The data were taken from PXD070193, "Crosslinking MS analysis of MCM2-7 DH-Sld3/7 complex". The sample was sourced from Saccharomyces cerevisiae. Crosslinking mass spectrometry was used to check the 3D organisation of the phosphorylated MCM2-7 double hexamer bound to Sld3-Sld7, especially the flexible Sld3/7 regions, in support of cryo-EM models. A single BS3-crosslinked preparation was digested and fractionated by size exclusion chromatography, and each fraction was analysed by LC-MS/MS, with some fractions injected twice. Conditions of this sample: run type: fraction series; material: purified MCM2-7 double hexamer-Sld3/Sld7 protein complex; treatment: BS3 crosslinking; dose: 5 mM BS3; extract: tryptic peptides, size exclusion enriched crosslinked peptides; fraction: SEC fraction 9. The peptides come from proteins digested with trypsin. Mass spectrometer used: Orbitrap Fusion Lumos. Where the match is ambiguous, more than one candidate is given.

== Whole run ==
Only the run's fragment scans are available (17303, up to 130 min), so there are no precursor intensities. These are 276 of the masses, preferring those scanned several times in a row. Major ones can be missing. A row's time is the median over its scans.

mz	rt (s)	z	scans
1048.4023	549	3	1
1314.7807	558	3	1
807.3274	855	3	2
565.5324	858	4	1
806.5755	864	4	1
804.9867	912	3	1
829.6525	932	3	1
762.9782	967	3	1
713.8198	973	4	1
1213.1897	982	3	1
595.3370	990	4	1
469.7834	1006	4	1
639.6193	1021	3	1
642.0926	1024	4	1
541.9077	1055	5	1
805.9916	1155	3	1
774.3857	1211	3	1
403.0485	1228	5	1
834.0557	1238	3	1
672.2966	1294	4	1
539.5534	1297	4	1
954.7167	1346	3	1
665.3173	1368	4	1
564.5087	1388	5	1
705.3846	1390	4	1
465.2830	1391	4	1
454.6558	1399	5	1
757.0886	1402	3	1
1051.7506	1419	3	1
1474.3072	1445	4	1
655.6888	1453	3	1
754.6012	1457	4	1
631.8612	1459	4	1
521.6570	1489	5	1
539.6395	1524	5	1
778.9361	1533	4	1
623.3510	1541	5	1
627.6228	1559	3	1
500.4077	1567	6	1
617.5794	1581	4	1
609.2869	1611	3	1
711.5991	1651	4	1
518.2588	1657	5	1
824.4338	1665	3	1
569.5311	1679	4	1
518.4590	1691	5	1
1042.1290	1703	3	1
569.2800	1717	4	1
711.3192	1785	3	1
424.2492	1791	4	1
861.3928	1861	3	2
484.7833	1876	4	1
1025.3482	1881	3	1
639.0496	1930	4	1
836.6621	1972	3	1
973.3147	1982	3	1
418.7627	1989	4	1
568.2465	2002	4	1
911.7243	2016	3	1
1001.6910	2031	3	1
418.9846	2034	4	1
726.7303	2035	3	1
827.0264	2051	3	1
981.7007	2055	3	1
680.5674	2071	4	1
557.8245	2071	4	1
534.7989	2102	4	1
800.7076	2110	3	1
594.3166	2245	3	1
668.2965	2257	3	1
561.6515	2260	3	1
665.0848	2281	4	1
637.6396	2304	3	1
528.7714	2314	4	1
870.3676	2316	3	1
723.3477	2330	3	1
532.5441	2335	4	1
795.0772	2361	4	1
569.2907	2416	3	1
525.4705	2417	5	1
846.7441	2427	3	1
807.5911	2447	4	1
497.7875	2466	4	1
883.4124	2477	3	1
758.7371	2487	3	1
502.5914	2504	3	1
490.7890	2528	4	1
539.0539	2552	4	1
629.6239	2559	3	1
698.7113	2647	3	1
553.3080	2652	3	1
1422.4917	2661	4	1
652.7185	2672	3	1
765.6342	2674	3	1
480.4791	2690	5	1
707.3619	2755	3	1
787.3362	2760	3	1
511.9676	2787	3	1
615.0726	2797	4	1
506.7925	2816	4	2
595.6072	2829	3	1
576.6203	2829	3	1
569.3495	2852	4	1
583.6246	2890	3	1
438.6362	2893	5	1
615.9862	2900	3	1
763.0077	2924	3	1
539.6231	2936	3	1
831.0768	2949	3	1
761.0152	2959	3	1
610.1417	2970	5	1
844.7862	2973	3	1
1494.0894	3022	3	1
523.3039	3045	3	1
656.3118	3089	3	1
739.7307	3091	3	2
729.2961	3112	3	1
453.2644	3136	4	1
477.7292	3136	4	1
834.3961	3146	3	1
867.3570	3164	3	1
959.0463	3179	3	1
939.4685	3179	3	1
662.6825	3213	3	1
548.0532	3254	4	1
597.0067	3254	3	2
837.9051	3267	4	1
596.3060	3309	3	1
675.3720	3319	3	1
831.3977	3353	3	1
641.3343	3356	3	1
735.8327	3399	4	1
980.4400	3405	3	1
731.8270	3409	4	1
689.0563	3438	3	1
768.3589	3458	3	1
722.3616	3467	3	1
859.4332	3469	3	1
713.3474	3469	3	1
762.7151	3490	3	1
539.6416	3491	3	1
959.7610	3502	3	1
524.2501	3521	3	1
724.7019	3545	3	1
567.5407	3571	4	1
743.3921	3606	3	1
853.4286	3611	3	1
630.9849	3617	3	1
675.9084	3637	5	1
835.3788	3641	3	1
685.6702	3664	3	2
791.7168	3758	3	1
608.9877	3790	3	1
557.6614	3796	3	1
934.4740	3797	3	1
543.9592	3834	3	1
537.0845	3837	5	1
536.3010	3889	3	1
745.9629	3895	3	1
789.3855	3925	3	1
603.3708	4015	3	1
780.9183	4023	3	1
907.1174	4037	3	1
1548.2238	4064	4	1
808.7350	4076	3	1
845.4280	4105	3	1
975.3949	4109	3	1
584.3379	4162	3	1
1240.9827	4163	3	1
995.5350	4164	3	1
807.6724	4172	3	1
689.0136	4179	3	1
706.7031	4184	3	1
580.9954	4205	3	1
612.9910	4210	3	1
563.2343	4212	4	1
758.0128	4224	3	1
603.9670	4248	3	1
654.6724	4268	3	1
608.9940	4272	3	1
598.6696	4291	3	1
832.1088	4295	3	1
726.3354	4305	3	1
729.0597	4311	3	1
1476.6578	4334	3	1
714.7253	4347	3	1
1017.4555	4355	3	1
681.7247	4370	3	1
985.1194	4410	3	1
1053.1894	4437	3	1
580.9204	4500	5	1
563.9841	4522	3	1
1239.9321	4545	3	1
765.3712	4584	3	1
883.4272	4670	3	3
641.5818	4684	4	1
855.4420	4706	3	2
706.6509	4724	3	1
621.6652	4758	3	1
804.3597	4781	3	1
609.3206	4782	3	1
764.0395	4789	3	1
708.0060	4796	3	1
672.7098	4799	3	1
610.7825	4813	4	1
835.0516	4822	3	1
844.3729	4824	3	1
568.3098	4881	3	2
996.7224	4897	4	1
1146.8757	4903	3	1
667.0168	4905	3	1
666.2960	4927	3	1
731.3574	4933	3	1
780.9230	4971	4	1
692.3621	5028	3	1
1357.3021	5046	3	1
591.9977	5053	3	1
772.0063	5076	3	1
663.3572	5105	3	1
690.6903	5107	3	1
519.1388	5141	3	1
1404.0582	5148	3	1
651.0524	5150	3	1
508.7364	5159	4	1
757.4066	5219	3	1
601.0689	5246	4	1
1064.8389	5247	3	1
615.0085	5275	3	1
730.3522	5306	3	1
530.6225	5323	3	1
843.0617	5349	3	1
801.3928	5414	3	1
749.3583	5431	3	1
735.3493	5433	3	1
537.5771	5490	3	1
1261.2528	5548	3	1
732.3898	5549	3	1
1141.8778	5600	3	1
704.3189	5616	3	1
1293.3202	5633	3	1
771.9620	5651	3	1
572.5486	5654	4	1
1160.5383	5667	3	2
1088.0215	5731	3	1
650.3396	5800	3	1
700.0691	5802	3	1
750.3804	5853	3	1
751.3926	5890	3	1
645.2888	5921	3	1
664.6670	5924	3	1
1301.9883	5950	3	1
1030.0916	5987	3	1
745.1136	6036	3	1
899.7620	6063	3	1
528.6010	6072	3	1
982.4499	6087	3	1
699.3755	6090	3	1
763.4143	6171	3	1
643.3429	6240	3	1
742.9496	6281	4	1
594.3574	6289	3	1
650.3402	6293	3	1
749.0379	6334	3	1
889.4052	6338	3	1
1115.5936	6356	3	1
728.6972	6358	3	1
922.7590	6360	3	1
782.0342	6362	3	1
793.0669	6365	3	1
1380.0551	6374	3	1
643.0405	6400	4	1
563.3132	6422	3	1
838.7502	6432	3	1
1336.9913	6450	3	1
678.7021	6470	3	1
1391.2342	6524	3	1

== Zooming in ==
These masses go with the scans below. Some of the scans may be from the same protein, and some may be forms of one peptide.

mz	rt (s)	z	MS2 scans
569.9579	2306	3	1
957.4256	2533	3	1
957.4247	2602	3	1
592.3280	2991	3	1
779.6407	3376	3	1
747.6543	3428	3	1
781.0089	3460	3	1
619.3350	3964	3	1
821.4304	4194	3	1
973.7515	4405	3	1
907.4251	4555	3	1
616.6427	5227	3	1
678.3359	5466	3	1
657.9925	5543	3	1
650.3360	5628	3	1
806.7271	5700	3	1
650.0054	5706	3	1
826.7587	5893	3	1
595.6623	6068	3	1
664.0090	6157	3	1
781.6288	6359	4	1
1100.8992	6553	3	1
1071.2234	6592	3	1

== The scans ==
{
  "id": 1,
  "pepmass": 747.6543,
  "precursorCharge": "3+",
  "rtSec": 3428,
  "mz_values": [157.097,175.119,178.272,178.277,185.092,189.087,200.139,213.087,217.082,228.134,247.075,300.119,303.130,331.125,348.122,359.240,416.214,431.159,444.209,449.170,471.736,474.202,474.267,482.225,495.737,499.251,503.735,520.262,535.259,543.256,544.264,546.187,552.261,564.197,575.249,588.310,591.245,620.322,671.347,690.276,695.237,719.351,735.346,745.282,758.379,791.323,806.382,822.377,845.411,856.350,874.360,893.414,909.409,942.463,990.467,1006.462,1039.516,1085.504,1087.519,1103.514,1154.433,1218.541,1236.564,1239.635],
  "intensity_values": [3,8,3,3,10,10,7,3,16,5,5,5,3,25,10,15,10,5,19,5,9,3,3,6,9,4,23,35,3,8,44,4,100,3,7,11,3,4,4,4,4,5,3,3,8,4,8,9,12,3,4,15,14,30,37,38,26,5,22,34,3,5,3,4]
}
Candidate: SENLMDTTMDPPSSM[+15.9949]NDALR - 90%; else SENLMDTTM[+15.9949]DPPSSMNDALR - 10%
The peaks do not settle the modification site.
Protein: DNA replication licensing factor MCM7 (MCM7, P38132)
Fragment annotation, assuming the first:
157.097 PS-CO internal
175.119 y1
185.092 PS internal
189.087 a2
200.139 NL-CO internal
213.087 DP internal
217.082 b2
228.134 NL internal
247.075 MD internal
303.130 a3
331.125 b3
348.122 MDT internal
359.240 y3
416.214 a4
444.209 b4
449.170 MDTT internal
471.736 y9-CH4SO++
474.202 NLMD internal
474.267 y4
503.735 y9++
520.262 y10-CH4SO++
543.256 y10-H2O++
552.261 y10++
575.249 b5
588.310 y5
671.347 y6-CH4SO
690.276 b6
735.346 y6
758.379 y7-CH4SO
791.323 b7
822.377 y7
845.411 y8-CH4SO
874.360 b8-H2O
909.409 y8
942.463 y9-CH4SO
1006.462 y9
1039.516 y10-CH4SO
1085.504 y10-H2O
1103.514 y10
1218.541 y11

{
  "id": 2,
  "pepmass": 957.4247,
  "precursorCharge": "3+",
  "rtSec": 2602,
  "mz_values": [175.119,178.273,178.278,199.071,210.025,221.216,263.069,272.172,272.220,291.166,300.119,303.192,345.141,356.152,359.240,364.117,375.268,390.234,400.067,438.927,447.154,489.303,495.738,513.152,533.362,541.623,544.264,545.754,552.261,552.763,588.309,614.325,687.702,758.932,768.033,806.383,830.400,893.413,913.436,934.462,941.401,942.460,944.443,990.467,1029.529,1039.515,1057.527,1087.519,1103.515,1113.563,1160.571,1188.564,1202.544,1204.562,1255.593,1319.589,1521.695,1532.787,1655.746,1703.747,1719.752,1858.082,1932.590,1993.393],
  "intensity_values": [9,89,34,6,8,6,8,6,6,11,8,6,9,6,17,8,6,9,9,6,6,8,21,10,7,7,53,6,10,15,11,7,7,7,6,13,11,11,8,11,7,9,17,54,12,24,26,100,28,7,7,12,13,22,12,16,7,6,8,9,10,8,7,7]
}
Relative to scan 1, this peptide measures about 629.31 Da heavier. The peaks in common include that scan's y1, y3 and y5. Moved by the same mass: that scan's b5 to 1204.562 (b10 here), b6 to 1319.589 (b11 here).
Candidate: TNEIRSENLM[+15.9949]DTTM[+15.9949]DPPSSMNDALR - 99%
Protein: DNA replication licensing factor MCM7 (MCM7, P38132)
Fragment annotation:
175.119 y1
199.071 b2-NH3
263.069 M[+15.9949]D internal
345.141 b3
359.240 y3
364.117 M[+15.9949]DT internal
495.738 y9++
544.264 y10++
588.309 y5
614.325 b5
806.383 y7
830.400 b7
893.413 y8
944.443 b8
990.467 y9
1029.529 a9
1039.515 b9-H2O
1057.527 b9
1087.519 y10
1202.544 y11
1204.562 b10
1255.593 b11-CH4SO
1319.589 b11
1521.695 b13
1719.752 b15-CH4SO

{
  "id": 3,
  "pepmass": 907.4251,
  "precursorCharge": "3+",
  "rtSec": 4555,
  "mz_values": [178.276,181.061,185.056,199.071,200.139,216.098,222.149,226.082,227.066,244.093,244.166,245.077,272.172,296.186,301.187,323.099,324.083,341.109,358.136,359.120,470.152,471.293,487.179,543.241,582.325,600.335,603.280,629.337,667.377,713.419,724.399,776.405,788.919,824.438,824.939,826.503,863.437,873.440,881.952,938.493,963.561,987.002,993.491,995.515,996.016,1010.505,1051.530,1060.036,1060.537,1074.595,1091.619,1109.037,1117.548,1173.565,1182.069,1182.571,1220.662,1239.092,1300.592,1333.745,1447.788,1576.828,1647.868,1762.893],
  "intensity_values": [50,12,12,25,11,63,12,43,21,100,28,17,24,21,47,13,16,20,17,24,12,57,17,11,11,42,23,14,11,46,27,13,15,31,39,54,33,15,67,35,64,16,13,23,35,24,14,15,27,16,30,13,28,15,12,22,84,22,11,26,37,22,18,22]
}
Candidate: NENEDENLDAENIEQHLLEK[+42.0106]GPK - 90%
Protein: DNA replication licensing factor MCM7 (MCM7, P38132)
Fragment annotation:
216.098 a2
226.082 b2-H2O
227.066 b2-NH3
244.093 b2
244.166 y2
245.077 ED internal
301.187 y3
341.109 b3-NH3
358.136 b3
359.120 NED internal
470.152 b4-NH3
471.293 y4
487.179 b4
582.325 y5-H2O
600.335 y5
667.377 y11++
713.419 y6
724.399 y12++
788.919 y13++
824.438 y14++
824.939 y14++ 13C
826.503 y7
873.440 y15-NH3++
881.952 y15++
938.493 y16++
963.561 y8
987.002 y17-NH3++
995.515 y17++
996.016 y17++ 13C
1051.530 y18-NH3++
1060.036 y18++
1060.537 y18++ 13C
1074.595 y9-NH3
1091.619 y9
1109.037 y19-NH3++
1117.548 y19++
1173.565 y20-NH3++
1182.069 y20++
1182.571 y20++ 13C
1220.662 y10
1239.092 y21++
1333.745 y11
1447.788 y12
1576.828 y13
1647.868 y14
1762.893 y15

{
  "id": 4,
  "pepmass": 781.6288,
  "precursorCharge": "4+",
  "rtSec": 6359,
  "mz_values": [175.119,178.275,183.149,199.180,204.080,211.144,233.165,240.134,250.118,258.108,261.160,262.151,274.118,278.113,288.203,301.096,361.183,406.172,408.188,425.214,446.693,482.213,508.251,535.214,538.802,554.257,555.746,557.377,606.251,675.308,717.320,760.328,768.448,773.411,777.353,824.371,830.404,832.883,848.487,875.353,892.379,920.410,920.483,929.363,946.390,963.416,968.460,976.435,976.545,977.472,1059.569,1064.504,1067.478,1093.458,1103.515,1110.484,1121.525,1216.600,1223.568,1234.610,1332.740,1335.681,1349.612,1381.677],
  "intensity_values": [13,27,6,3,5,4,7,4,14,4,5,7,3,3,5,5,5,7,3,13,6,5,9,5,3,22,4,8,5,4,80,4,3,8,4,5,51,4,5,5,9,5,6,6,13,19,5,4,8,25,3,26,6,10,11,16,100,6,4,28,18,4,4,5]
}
Candidate: FLQGTQADDLVSAIQQNANHFTELFC[+57.0215]R - 90%
Protein: DNA replication licensing factor MCM7 (MCM7, P38132)
Fragment annotation:
175.119 y1
233.165 a2
261.160 b2
482.213 y3
824.371 y13-NH3++
832.883 y13++
968.460 y16++
976.435 b9
1223.568 y9

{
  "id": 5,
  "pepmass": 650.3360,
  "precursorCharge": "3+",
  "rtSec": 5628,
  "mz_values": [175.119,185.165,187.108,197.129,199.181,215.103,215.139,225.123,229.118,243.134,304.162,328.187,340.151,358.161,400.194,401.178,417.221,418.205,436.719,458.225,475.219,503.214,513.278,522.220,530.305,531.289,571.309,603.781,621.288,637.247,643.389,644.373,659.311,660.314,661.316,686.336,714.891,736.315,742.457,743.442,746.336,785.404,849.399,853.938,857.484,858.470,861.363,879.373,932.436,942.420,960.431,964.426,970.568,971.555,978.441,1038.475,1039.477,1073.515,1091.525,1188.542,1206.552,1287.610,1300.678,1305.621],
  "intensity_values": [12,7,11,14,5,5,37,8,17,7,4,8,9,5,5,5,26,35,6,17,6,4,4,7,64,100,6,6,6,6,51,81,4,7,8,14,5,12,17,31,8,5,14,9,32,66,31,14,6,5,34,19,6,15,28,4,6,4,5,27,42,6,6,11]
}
Candidate: EIDYKDDVLDVILNQ[+0.9840]R - 98%
Protein: DNA replication licensing factor MCM7 (MCM7, P38132)
Fragment annotation:
175.119 y1
187.108 DV-CO internal
215.103 DV internal
215.139 a2
225.123 b2-H2O
229.118 ID internal
243.134 b2
304.162 y2
328.187 DVL internal
340.151 b3-H2O
358.161 b3
400.194 y3-H2O
401.178 y3-NH3
418.205 y3
458.225 KDDV internal
503.214 b4-H2O
513.278 y4-H2O
522.220 DYKD internal
531.289 y4
603.781 b10++
644.373 y5
714.891 y12++
743.442 y6
746.336 b6-H2O
853.938 y14++
858.470 y7
861.363 b7-H2O
879.373 b7
960.431 b8-H2O
971.555 y8
978.441 b8
1073.515 b9-H2O
1091.525 b9
1188.542 b10-H2O
1206.552 b10
1287.610 b11-H2O
1300.678 y11
1305.621 b11

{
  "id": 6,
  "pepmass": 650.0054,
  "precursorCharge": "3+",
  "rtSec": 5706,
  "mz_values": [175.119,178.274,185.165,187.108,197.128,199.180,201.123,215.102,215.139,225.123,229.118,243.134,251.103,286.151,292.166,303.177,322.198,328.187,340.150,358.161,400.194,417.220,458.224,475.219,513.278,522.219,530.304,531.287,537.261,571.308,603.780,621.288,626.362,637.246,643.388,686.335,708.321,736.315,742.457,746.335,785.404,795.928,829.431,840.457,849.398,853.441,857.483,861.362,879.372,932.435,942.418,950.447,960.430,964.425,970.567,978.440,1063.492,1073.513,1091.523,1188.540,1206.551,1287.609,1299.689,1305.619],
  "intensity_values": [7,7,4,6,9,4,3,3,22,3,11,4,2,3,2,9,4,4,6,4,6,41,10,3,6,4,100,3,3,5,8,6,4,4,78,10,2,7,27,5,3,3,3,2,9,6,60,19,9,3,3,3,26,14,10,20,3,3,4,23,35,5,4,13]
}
Relative to scan 5, the neutral mass is about 0.99 Da lighter. Recurring here: scan 5's b3, b7, b8, b9, b10, b10++, b11 and y1. Shifted by that mass: that scan's y2 to 303.177, y3 to 417.220, y4 to 530.304, y5 to 643.388, y6 to 742.457.
Candidate: EIDYKDDVLDVILNQR - 99%
Protein: DNA replication licensing factor MCM7 (MCM7, P38132)
Fragment annotation:
175.119 y1
187.108 DV-CO internal
201.123 ID-CO internal
215.102 DV internal
215.139 a2
225.123 b2-H2O
229.118 ID internal
243.134 b2
286.151 y2-NH3
292.166 YK internal
303.177 y2
322.198 y5++
328.187 DVL internal
340.150 b3-H2O
358.161 b3
400.194 y3-NH3
417.220 y3
458.224 KDDV internal
513.278 y4-NH3
522.219 DYKD internal
530.304 y4
537.261 b9-H2O++
603.780 b10++
626.362 y5-NH3
643.388 y5
742.457 y6
746.335 b6-H2O
795.928 y13++
840.457 y7-NH3
853.441 y14++
857.483 y7
861.362 b7-H2O
879.372 b7
950.447 a8
960.430 b8-H2O
970.567 y8
978.440 b8
1073.513 b9-H2O
1091.523 b9
1188.540 b10-H2O
1206.551 b10
1287.609 b11-H2O
1299.689 y11
1305.619 b11

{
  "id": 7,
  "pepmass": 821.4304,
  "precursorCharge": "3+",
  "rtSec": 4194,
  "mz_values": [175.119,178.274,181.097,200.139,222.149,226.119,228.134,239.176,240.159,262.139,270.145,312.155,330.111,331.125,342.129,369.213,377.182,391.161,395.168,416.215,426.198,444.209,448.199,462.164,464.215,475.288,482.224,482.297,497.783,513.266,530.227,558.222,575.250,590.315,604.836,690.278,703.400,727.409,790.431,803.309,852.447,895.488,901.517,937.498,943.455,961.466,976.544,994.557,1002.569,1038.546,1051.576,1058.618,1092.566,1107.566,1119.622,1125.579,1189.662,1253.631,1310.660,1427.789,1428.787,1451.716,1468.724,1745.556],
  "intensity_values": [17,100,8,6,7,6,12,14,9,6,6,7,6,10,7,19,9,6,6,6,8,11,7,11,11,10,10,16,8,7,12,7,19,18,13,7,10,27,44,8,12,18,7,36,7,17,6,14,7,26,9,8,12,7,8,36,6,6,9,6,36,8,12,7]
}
Candidate: IPTVAPTTNVGTGQSTFSIDNTIK - 99%
Protein: Origin recognition complex subunit 4 (ORC4, P54791)
Fragment annotation:
270.145 APT internal
331.125 DNT internal
369.213 PTVA internal
416.215 TTNV internal
444.209 IDNT internal
464.215 QSTF internal
475.288 y4
482.297 b5
513.266 PTTNV internal
590.315 y5
703.400 y6
790.431 y7
895.488 b9
937.498 y8
976.544 b10-H2O
994.557 b10
1038.546 y9
1051.576 b11
1107.566 y10-H2O
1125.579 y10
1253.631 y11
1310.660 y12
1468.724 y14

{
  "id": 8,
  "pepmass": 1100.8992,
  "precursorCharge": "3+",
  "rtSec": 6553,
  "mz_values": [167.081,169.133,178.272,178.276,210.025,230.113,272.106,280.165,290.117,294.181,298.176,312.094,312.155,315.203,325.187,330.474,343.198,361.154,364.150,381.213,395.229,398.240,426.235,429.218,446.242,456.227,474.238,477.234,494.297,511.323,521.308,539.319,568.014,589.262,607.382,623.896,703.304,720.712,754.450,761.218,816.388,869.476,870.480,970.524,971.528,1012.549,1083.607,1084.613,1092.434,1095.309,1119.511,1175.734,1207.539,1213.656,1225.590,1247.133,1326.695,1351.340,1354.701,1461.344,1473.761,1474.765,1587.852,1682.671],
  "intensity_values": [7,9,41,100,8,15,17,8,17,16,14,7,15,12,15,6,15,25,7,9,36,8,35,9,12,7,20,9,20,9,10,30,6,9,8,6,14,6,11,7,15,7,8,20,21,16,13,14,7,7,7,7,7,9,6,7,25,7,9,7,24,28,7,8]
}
Candidate: MSAALPSIQLPVDYNNLFNEITDFLVTFK - 99%
Protein: DNA replication licensing factor MCM7 (MCM7, P38132)
Fragment annotation:
230.113 SAA internal
272.106 b3-H2O
280.165 LPS-H2O internal
290.117 b3
294.181 y2
298.176 LPS internal
312.155 PVD internal
343.198 SAAL internal
361.154 b4
364.150 TDF internal
395.229 y3
426.235 y7-H2O++
446.242 a5
456.227 b5-H2O
474.238 b5
477.234 ITDF internal
494.297 y4
539.319 PSIQL internal
589.262 PVDYN internal
607.382 y5
703.304 PVDYNN internal
754.450 y6
869.476 y7
870.480 y7 13C
970.524 y8
971.528 y8 13C
1012.549 b10
1083.607 y9
1084.613 y9 13C
1326.695 y11
1473.761 y12
1474.765 y12 13C

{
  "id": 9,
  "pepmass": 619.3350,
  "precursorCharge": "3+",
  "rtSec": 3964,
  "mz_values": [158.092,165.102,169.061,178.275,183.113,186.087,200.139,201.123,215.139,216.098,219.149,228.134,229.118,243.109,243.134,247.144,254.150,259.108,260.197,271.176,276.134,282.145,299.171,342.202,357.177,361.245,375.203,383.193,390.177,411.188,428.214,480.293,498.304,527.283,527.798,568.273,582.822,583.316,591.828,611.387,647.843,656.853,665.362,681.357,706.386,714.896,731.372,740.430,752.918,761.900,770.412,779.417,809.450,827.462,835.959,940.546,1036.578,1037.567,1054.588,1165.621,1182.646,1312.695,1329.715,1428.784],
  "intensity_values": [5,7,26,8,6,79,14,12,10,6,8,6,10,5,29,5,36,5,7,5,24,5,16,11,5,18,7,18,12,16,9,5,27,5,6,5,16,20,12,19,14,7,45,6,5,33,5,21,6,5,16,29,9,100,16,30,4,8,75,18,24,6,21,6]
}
Candidate: ANIEVFQNLSELHTLK - 99%
Protein: Origin recognition complex subunit 5 (ORC5, P50874)
Fragment annotation:
158.092 a2
169.061 b2-NH3
183.113 LS-H2O internal
186.087 b2
200.139 NI-CO internal
201.123 LS internal
215.139 TL internal
219.149 VF-CO internal
228.134 NI internal
229.118 EV internal
243.109 QN internal
243.134 IE internal
247.144 VF internal
260.197 y2
271.176 a3
276.134 FQ internal
282.145 b3-NH3
299.171 b3
342.202 IEV internal
357.177 NIE internal
361.245 y3
375.203 VFQ internal
390.177 FQN internal
411.188 b4-NH3
428.214 b4
480.293 y4-H2O
498.304 y4
527.283 b5
527.798 y9++
582.822 y10-H2O++
583.316 y10-NH3++
591.828 y10++
611.387 y5
656.853 y11-NH3++
665.362 y11++
706.386 y12-NH3++
714.896 y12++
740.430 y6
770.412 y13-H2O++
779.417 y13++
809.450 y7-H2O
827.462 y7
835.959 y14++
940.546 y8
1036.578 y9-H2O
1037.567 y9-NH3
1054.588 y9
1165.621 y10-NH3
1182.646 y10
1312.695 y11-NH3
1329.715 y11
1428.784 y12

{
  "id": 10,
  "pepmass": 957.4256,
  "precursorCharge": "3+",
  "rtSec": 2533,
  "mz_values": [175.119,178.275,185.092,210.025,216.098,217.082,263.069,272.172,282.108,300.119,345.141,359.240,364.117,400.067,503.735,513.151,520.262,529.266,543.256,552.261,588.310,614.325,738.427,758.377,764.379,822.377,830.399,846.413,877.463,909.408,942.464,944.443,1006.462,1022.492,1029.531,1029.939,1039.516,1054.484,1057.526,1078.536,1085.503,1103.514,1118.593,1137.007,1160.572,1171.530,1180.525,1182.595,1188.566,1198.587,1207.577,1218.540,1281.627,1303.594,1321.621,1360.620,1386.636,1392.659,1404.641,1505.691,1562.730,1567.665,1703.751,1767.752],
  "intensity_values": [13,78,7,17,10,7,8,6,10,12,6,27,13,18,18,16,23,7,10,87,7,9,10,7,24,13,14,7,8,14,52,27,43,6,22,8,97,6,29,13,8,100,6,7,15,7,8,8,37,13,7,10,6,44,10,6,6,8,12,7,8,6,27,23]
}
The same precursor as scan 2. A modification may sit on another residue here, which would move the fragments between the two sites. Recurring here: that scan's b3, b5, b7, b8, b9, y1, y3 and y5.
Candidate: TNEIRSENLMDTTM[+15.9949]DPPSSM[+15.9949]NDALR - 99%
Protein: DNA replication licensing factor MCM7 (MCM7, P38132)
Fragment annotation:
175.119 y1
185.092 PS internal
216.098 b2
217.082 SE internal
263.069 M[+15.9949]D internal
345.141 b3
359.240 y3
364.117 TM[+15.9949]D internal
503.735 y9++
520.262 b9-H2O++
529.266 b9++
543.256 y10-H2O++
552.261 y10++
588.310 y5
614.325 b5
758.377 y7-CH4SO
822.377 y7
830.399 b7
909.408 y8
942.464 y9-CH4SO
944.443 b8
1006.462 y9
1029.531 a9
1039.516 b9-H2O
1057.526 b9
1085.503 y10-H2O
1103.514 y10
1160.572 a10
1171.530 b10-NH3
1188.566 b10
1218.540 y11
1303.594 b11
1386.636 b12-H2O
1404.641 b12
1505.691 b13
1567.665 y14
1703.751 b15-CH4SO
1767.752 b15

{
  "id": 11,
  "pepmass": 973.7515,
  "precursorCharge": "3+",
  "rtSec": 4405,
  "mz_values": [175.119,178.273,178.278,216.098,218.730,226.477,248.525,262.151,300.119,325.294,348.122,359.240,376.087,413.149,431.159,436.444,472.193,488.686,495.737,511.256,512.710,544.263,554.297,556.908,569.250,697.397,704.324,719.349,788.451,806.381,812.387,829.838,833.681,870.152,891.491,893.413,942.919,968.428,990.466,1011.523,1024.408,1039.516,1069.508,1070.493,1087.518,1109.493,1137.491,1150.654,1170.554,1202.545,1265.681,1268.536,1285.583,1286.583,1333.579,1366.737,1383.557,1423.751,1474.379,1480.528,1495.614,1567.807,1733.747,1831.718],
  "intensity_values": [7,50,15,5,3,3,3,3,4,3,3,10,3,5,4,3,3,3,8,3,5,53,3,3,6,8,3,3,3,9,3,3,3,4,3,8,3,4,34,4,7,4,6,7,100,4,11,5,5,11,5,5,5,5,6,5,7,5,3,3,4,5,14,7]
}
Candidate: TNEIRS[+79.9663]ENLMDTTMDPPSSMNDALR isolated at M+1 - 95%
Protein: DNA replication licensing factor MCM7 (MCM7, P38132)
Fragment annotation:
175.119 y1
216.098 b2
348.122 MDT internal
359.240 y3
495.737 y9++
512.710 b8++
544.263 y10++
569.250 b9++
719.349 y6
806.381 y7
812.387 b7-H3PO4
893.413 y8
990.466 y9
1024.408 b8
1039.516 b9-H3PO4
1069.508 y10-H2O
1070.493 y10-NH3
1087.518 y10
1109.493 a9
1137.491 b9
1170.554 b10-H3PO4
1202.545 y11
1268.536 b10
1285.583 b11-H3PO4
1286.583 b11-H3PO4 13C
1333.579 y12
1383.557 b11
1733.747 b15-H3PO4
1831.718 b15

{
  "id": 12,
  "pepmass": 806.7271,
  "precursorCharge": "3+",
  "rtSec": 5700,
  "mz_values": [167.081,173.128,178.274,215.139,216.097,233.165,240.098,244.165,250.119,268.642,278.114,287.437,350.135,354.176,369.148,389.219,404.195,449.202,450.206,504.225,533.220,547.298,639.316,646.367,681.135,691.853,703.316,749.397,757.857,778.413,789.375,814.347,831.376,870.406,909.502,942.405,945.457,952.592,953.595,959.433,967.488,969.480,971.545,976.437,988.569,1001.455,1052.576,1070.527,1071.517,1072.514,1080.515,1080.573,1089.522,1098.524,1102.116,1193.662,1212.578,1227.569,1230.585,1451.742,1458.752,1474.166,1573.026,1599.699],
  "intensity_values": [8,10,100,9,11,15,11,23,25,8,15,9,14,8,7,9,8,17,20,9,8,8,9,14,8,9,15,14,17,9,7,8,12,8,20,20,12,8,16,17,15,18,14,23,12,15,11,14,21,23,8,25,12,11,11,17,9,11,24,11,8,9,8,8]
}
Candidate: FLQGTQADDLVSAIQQNANHFT - 90%
Protein: DNA replication licensing factor MCM7 (MCM7, P38132)
Fragment annotation:
233.165 a2
389.219 b3
404.195 y3
703.316 y6
814.347 y7-NH3
831.376 y7
942.405 y8-NH3
959.433 y8
976.437 b9
1071.517 b10-H2O
1072.514 y9
1089.522 b10
1212.578 y11-H2O
1230.585 y11

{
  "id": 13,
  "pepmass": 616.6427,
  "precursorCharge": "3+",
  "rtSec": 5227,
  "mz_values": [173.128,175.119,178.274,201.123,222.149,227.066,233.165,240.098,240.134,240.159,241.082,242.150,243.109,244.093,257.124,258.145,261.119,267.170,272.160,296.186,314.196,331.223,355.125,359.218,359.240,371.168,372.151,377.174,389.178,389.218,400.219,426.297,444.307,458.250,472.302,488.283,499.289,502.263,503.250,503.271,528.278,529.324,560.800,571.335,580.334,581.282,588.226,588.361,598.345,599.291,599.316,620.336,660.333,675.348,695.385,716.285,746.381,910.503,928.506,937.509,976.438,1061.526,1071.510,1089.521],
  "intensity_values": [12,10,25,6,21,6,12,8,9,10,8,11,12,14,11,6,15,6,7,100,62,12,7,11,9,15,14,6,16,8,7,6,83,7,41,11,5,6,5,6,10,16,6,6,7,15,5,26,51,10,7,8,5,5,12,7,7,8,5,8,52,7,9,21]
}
Relative to scan 12, this peptide measures about 570.25 Da lighter. The peaks in common include that scan's b3, b9 and b10. Shifted by that mass: scan 12's y7 to 261.119 (y2 here), y8 to 389.178 (y3 here), y9 to 502.263 (y4 here), y11 to 660.333 (y6 here).
Candidate: FLQGTQADDLVSAIQQN - 99%
Protein: DNA replication licensing factor MCM7 (MCM7, P38132)
Fragment annotation:
233.165 a2
243.109 y2-H2O
244.093 y2-NH3
261.119 y2
371.168 y3-H2O
372.151 y3-NH3
389.178 y3
389.218 b3
502.263 y4
660.333 y6
675.348 b6
746.381 b7
976.438 b9
1061.526 a10
1071.510 b10-H2O
1089.521 b10

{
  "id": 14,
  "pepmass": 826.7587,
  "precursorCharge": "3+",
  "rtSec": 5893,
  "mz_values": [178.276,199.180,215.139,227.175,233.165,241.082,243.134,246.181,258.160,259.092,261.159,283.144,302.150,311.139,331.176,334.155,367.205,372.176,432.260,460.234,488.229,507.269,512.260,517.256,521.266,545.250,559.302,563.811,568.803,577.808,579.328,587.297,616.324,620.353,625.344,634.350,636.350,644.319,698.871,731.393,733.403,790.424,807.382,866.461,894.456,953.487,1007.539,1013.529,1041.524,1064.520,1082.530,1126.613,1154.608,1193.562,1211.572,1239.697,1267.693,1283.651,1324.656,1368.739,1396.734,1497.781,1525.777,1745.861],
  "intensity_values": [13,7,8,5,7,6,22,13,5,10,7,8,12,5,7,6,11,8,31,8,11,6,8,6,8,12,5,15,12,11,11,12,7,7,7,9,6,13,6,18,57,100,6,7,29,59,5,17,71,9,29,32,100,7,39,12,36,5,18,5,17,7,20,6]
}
Candidate: IHNTSRGQEIIFEITSFTQEK - 90%
Protein: eIF-2-alpha kinase GCN2 (GCN2, P15442)
Fragment annotation:
488.229 y4-NH3
512.260 b9++
568.803 b10++
616.324 b11-H2O++
625.344 b11++
698.871 b12++
866.461 a8
894.456 b8
953.487 y8
1064.520 y9-H2O
1082.530 y9
1211.572 y10-H2O
1324.656 y11-H2O
1368.739 a12
1396.734 b12
1497.781 a13
1525.777 b13

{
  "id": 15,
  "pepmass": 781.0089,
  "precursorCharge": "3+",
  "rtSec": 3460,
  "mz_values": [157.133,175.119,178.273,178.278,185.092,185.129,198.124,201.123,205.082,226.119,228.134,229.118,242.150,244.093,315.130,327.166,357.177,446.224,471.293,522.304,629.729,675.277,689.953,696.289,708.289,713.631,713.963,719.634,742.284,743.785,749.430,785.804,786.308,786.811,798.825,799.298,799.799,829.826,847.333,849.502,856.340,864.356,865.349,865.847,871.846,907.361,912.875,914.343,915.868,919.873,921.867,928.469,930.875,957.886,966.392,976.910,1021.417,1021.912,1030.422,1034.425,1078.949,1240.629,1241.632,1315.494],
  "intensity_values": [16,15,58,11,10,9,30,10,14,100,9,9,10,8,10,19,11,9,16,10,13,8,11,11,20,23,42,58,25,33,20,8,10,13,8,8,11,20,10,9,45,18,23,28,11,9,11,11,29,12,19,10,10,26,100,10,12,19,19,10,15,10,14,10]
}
Candidate: LAPQTTASANASAQDSDIDLQDA with a calcium ion in place of two protons (+37.947 Da); the site is not settled - 40%
Protein: a variant or close relative of DNA replication licensing factor MCM7 (MCM7, P38132), if the peptide is right
Fragment annotation:
157.133 a2
185.129 b2
205.082 y2
315.130 y3-H2O
446.224 y4
719.634 y21+++
914.343 y8
1315.494 y12

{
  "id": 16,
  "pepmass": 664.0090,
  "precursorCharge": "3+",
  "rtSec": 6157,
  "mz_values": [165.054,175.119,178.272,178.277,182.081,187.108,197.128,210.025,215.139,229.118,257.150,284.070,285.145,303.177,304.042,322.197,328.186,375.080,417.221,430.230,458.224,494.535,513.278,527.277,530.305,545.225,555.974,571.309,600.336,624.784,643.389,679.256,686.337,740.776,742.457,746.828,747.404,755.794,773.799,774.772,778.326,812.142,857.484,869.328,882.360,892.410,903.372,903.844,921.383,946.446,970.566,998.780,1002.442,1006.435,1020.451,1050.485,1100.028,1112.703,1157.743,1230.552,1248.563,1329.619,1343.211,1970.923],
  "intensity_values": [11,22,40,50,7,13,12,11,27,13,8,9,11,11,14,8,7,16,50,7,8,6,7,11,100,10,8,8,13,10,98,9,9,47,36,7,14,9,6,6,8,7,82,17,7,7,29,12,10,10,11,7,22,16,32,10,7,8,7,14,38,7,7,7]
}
Candidate: [+42.0106]-EIDYKDDVLDVILNQR - 45%
Protein: DNA replication licensing factor MCM7 (MCM7, P38132), if the peptide is right
Fragment annotation:
175.119 y1
229.118 ID internal
257.150 a2
285.145 b2
303.177 y2
322.197 y5++
328.186 DVL internal
417.221 y3
458.224 KDDV internal
513.278 y4-NH3
530.305 y4
545.225 b4-H2O
624.784 b10++
643.389 y5
742.457 y6
857.484 y7
903.372 b7-H2O
921.383 b7
970.566 y8
1002.442 b8-H2O
1020.451 b8
1230.552 b10-H2O
1248.563 b10
1329.619 b11-H2O

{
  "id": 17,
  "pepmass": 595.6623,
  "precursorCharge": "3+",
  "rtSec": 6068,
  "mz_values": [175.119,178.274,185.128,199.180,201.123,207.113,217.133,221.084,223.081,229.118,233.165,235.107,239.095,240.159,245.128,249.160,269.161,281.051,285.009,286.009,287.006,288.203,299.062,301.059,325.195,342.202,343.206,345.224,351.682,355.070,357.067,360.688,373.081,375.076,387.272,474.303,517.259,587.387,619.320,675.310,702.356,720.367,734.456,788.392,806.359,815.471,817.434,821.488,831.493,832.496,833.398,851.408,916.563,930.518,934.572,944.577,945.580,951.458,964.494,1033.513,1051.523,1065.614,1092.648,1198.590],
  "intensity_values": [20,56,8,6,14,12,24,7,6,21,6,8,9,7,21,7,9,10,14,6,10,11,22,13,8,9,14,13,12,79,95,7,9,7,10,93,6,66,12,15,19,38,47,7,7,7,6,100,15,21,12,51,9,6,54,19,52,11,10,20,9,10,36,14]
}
Candidate: KNTFQTMLSFLSVIR - 99%
Protein: Origin recognition complex subunit 2 (ORC2, P32833)
Fragment annotation:
175.119 y1
201.123 LS internal
207.113 SF-CO internal
235.107 SF internal
288.203 y2
351.682 b6-H2O++
360.688 b6++
387.272 y3
474.303 y4
517.259 b9-H2O++
587.387 y5
619.320 b5
702.356 b6-H2O
720.367 b6
734.456 y6
821.488 y7
833.398 b7-H2O
851.408 b7
916.563 y8-H2O
934.572 y8
964.494 b8
1033.513 b9-H2O
1051.523 b9
1065.614 y9
1198.590 b10

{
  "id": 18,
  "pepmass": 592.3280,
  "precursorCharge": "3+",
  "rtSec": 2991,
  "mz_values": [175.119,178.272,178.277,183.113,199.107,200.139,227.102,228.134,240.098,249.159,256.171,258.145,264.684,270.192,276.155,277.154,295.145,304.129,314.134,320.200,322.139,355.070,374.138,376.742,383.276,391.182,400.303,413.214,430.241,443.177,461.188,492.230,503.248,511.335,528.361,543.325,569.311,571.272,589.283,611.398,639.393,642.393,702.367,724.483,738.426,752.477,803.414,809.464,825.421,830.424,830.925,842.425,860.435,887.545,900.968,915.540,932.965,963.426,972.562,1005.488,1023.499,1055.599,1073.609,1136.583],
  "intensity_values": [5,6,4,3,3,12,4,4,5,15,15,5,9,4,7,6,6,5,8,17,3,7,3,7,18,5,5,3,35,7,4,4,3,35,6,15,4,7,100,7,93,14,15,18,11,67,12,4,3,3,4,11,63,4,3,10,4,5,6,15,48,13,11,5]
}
Candidate: RLLQQLYGTLPTDEK - 99%
Protein: Origin recognition complex subunit 4 (ORC4, P54791)
Fragment annotation:
199.107 PT internal
249.159 LY-CO internal
256.171 b4++
258.145 y2-H2O
270.192 b2
276.155 y2
277.154 LY internal
295.145 y5++
304.129 YGT-H2O internal
314.134 PTD internal
320.200 b5++
322.139 YGT internal
376.742 b6++
383.276 b3
391.182 y3
443.177 PTDE internal
492.230 y4
503.248 y9-H2O++
511.335 b4
571.272 y5-H2O
589.283 y5
611.398 a5
639.393 b5
702.367 y6
724.483 a6
752.477 b6
803.414 y7
842.425 y8-H2O
860.435 y8
887.545 a7
915.540 b7
972.562 b8
1005.488 y9-H2O
1023.499 y9
1055.599 b9-H2O
1073.609 b9
1136.583 y10

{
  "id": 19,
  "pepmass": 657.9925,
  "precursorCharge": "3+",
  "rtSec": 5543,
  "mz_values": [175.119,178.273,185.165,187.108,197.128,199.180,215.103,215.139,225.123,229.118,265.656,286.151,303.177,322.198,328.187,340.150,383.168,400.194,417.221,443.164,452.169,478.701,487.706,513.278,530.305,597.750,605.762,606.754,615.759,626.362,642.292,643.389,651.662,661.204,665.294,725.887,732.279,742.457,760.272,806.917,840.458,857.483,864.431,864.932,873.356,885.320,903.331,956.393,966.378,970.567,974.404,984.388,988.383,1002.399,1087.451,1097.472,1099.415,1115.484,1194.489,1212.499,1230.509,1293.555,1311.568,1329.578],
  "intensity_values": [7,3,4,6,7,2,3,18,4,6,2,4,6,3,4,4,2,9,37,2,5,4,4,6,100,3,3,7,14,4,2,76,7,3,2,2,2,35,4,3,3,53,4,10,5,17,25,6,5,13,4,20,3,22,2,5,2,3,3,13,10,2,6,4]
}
Compared with scan 6, this peptide measures about 23.96 Da heavier. Shared peaks include scan 6's y2, y3, y4, y5, y5++, y6, y7 and y8. Shifted by that mass, divided by the ion's charge: scan 6's b7 to 903.331, b8 to 1002.399, b9 to 1115.484, b10 to 1230.509, b10++ to 615.759.
Candidate: EIDYKDDVLDVILNQR, carrying an aluminium ion in place of three protons (+23.958 Da) at an undetermined site - 90%
Protein: DNA replication licensing factor MCM7 (MCM7, P38132)
Fragment annotation:
175.119 y1
187.108 DV-CO internal
215.103 DV internal
215.139 a2
225.123 b2-H2O
229.118 ID internal
265.656 y4++
286.151 y2-NH3
303.177 y2
322.198 y5++
328.187 DVL internal
340.150 b3-H2O
400.194 y3-NH3
417.221 y3
443.164 b7-H2O++
452.169 b7++
513.278 y4-NH3
530.305 y4
606.754 b10-H2O++
615.759 b10++
626.362 y5-NH3
643.389 y5
665.294 b11++
742.457 y6
840.458 y7-NH3
857.483 y7
885.320 b7-H2O
903.331 b7
970.567 y8
974.404 a8
984.388 b8-H2O
1002.399 b8
1097.472 b9-H2O
1115.484 b9
1212.499 b10-H2O
1230.509 b10
1311.568 b11-H2O
1329.578 b11

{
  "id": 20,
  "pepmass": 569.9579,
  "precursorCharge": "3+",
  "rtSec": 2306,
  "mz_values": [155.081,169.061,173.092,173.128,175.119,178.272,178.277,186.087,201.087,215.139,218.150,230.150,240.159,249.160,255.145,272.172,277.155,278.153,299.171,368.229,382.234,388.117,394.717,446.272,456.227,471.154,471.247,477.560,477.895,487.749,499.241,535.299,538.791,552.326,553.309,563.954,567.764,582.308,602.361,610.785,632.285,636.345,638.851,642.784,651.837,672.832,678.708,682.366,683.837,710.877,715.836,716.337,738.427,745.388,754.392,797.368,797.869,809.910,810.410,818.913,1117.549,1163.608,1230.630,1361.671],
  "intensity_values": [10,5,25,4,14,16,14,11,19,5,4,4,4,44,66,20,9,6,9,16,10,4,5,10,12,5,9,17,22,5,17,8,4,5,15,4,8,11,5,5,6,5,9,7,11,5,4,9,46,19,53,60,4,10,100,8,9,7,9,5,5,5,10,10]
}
Candidate: AESGSLSALREESLMK - 99%
Protein: Origin recognition complex subunit 5 (ORC5, P50874)
Fragment annotation:
173.092 a2
201.087 b2
278.153 y2
538.791 y9++
563.954 parent-H2O+++
582.308 y10++
632.285 b7
638.851 y11++
682.366 y12++
710.877 y13++
745.388 y14-H2O++
754.392 y14++
809.910 y15-H2O++
810.410 y15-H2O++ 13C
818.913 y15++
1163.608 y10

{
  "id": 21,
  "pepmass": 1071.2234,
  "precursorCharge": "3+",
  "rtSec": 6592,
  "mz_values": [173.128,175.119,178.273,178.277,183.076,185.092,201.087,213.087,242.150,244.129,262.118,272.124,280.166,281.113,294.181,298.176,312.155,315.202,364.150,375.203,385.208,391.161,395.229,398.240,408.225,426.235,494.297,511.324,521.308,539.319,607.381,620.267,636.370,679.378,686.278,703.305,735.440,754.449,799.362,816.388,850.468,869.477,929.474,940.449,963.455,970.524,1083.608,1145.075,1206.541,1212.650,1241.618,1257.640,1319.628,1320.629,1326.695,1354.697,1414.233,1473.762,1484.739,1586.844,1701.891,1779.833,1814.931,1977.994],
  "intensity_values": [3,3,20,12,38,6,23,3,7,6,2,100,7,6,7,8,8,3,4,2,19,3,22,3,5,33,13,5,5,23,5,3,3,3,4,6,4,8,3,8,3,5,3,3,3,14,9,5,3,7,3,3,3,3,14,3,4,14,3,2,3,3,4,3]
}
Against scan 8, this peptide measures about 89.03 Da lighter. Recurring here: scan 8's y4, y5, y6, y7, y8, y9, y11 and y12. Moved by the same mass: that scan's b3 to 201.087 (b2 here), b4 to 272.124 (b3 here), b5 to 385.208 (b4 here).
Candidate: [+42.0106]-SAALPSIQLPVDYNNLFNEITDFLVTFK - 99%
Protein: DNA replication licensing factor MCM7 (MCM7, P38132)
Fragment annotation:
183.076 b2-H2O
185.092 PS internal
201.087 b2
242.150 IQ internal
244.129 a3
262.118 FN internal
272.124 b3
280.166 LPS-H2O internal
294.181 y2
298.176 LPS internal
312.155 PVD internal
364.150 TDF internal
375.203 NLF internal
385.208 b4
391.161 FNE internal
395.229 y3
426.235 y7-H2O++
494.297 y4
539.319 PSIQL internal
607.381 y5
636.370 PSIQLP internal
703.305 PVDYNN internal
754.449 y6
869.477 y7
970.524 y8
1083.608 y9
1145.075 y19++
1212.650 y10
1326.695 y11
1414.233 y24++
1473.762 y12
1586.844 y13
1814.931 y15
1977.994 y16

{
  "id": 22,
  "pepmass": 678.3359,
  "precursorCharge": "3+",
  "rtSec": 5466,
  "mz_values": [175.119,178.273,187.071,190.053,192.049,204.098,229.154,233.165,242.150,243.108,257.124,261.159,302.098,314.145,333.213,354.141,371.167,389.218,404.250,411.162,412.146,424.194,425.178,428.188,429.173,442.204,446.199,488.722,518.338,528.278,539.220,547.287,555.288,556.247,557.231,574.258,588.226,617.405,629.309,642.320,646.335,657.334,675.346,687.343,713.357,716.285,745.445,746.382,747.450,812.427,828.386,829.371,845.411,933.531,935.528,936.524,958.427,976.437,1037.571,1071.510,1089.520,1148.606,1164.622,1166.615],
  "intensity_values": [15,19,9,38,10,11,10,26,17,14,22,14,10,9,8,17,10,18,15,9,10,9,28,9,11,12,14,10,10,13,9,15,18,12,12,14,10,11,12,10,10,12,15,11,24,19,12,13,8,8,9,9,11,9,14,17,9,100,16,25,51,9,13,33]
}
Relative to scan 13, this peptide measures about 185.08 Da heavier. Shared peaks include that scan's b3, b6, b7, b9 and b10. Shifted by that mass: that scan's y2 to 446.199 (y4 here), y3 to 574.258 (y5 here), y4 to 687.343 (y6 here), y6 to 845.411 (y8 here).
Candidate: FLQGTQADDLVSAIQQNAN - 99%
Protein: DNA replication licensing factor MCM7 (MCM7, P38132)
Fragment annotation:
187.071 y2-NH3
204.098 y2
233.165 a2
261.159 b2
302.098 ADD internal
314.145 QNA internal
371.167 QQN internal
389.218 b3
428.188 y4-H2O
429.173 y4-NH3
442.204 QQNA internal
446.199 y4
547.287 b5
557.231 y5-NH3
574.258 y5
629.309 y18+++
657.334 b6-H2O
675.346 b6
687.343 y6
746.382 b7
828.386 y8-NH3
845.411 y8
958.427 b9-H2O
976.437 b9
1071.510 b10-H2O
1089.520 b10

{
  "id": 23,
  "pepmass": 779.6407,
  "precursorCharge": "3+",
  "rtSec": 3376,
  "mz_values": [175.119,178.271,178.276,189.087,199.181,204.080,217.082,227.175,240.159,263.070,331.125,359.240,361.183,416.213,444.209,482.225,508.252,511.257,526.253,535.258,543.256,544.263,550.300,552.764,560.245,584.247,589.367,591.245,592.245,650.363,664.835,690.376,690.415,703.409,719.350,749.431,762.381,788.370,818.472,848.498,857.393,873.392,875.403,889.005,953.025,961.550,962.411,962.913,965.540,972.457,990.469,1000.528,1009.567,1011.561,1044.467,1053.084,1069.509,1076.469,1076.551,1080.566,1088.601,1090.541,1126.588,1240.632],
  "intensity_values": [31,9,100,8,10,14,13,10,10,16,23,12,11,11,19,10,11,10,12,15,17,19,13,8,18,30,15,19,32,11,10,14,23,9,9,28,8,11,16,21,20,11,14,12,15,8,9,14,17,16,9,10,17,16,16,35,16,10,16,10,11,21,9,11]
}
Compared with scan 1, the neutral mass is about 95.96 Da heavier. The peaks in common include that scan's b2, b3, b4, y1 and y3.
Candidate: SENLM[+15.9949]DTTM[+15.9949]DPPSS[+79.9663]MNDALR - 90%; else SENLM[+15.9949]DTTM[+15.9949]DPPS[+79.9663]SMNDALR - 5%
The peaks do not settle the modification site.
Protein: DNA replication licensing factor MCM7 (MCM7, P38132)
Fragment annotation, assuming the first:
175.119 y1
189.087 a2
217.082 b2
331.125 b3
359.240 y3
416.213 a4
444.209 b4
535.258 y10-H3PO4++
584.247 y10++
591.245 b5
719.350 y6
788.370 y7-H3PO4
875.403 y8-H3PO4
972.457 y9-H3PO4
1069.509 y10-H3PO4

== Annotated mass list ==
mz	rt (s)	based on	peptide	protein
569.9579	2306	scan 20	AESGSLSALREESLMK	ORC5
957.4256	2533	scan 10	TNEIRSENLMDTTM[+15.9949]DPPSSM[+15.9949]NDALR	MCM7
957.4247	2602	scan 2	TNEIRSENLM[+15.9949]DTTM[+15.9949]DPPSSMNDALR	MCM7
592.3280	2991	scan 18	RLLQQLYGTLPTDEK	ORC4
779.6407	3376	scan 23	SENLM[+15.9949]DTTM[+15.9949]DPPSS[+79.9663]MNDALR (site uncertain)	MCM7
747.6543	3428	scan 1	SENLMDTTMDPPSSM[+15.9949]NDALR (site uncertain)	MCM7
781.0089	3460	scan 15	LAPQTTASANASAQDSDIDLQDA with a calcium ion in place of two protons (+37.947 Da) (unlocalised) (only a guess)	a variant or close relative of MCM7, if the peptide is right
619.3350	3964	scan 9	ANIEVFQNLSELHTLK	ORC5
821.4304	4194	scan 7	IPTVAPTTNVGTGQSTFSIDNTIK	ORC4
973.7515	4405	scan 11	TNEIRS[+79.9663]ENLMDTTMDPPSSMNDALR isolated at M+1	MCM7
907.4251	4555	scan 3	NENEDENLDAENIEQHLLEK[+42.0106]GPK	MCM7
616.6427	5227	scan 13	FLQGTQADDLVSAIQQN	MCM7
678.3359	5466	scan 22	FLQGTQADDLVSAIQQNAN	MCM7
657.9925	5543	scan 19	EIDYKDDVLDVILNQR + an aluminium ion in place of three protons (+23.958 Da) (site open)	MCM7
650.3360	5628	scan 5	EIDYKDDVLDVILNQ[+0.9840]R	MCM7
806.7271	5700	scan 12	FLQGTQADDLVSAIQQNANHFT	MCM7
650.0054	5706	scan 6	EIDYKDDVLDVILNQR	MCM7
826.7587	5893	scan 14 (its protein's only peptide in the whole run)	IHNTSRGQEIIFEITSFTQEK	GCN2 (rests on one peptide)
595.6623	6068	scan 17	KNTFQTMLSFLSVIR	ORC2
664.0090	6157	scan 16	[+42.0106]-EIDYKDDVLDVILNQR (only a guess)	MCM7, if the peptide is right
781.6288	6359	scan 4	FLQGTQADDLVSAIQQNANHFTELFC[+57.0215]R	MCM7
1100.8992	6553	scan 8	MSAALPSIQLPVDYNNLFNEITDFLVTFK	MCM7
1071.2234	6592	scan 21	[+42.0106]-SAALPSIQLPVDYNNLFNEITDFLVTFK	MCM7

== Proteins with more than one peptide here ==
- Scans 1, 2, 3, 4, 5, 6, 8, 10, 11, 12, 13, 19, 21, 22 and 23: 10 peptides of DNA replication licensing factor MCM7 (MCM7, P38132). These scans cover residues 1-29, 40-62, 93-119, 131-146 and 158-182 of its 845 residues. Scans 15 and 16 may belong here too.
- Scans 7 and 18: 2 peptides of Origin recognition complex subunit 4 (ORC4, P54791). These scans cover residues 55-69 and 426-449 of its 529 residues.
- Scans 9 and 20: 2 peptides of Origin recognition complex subunit 5 (ORC5, P50874). These scans cover residues 400-431 of its 479 residues.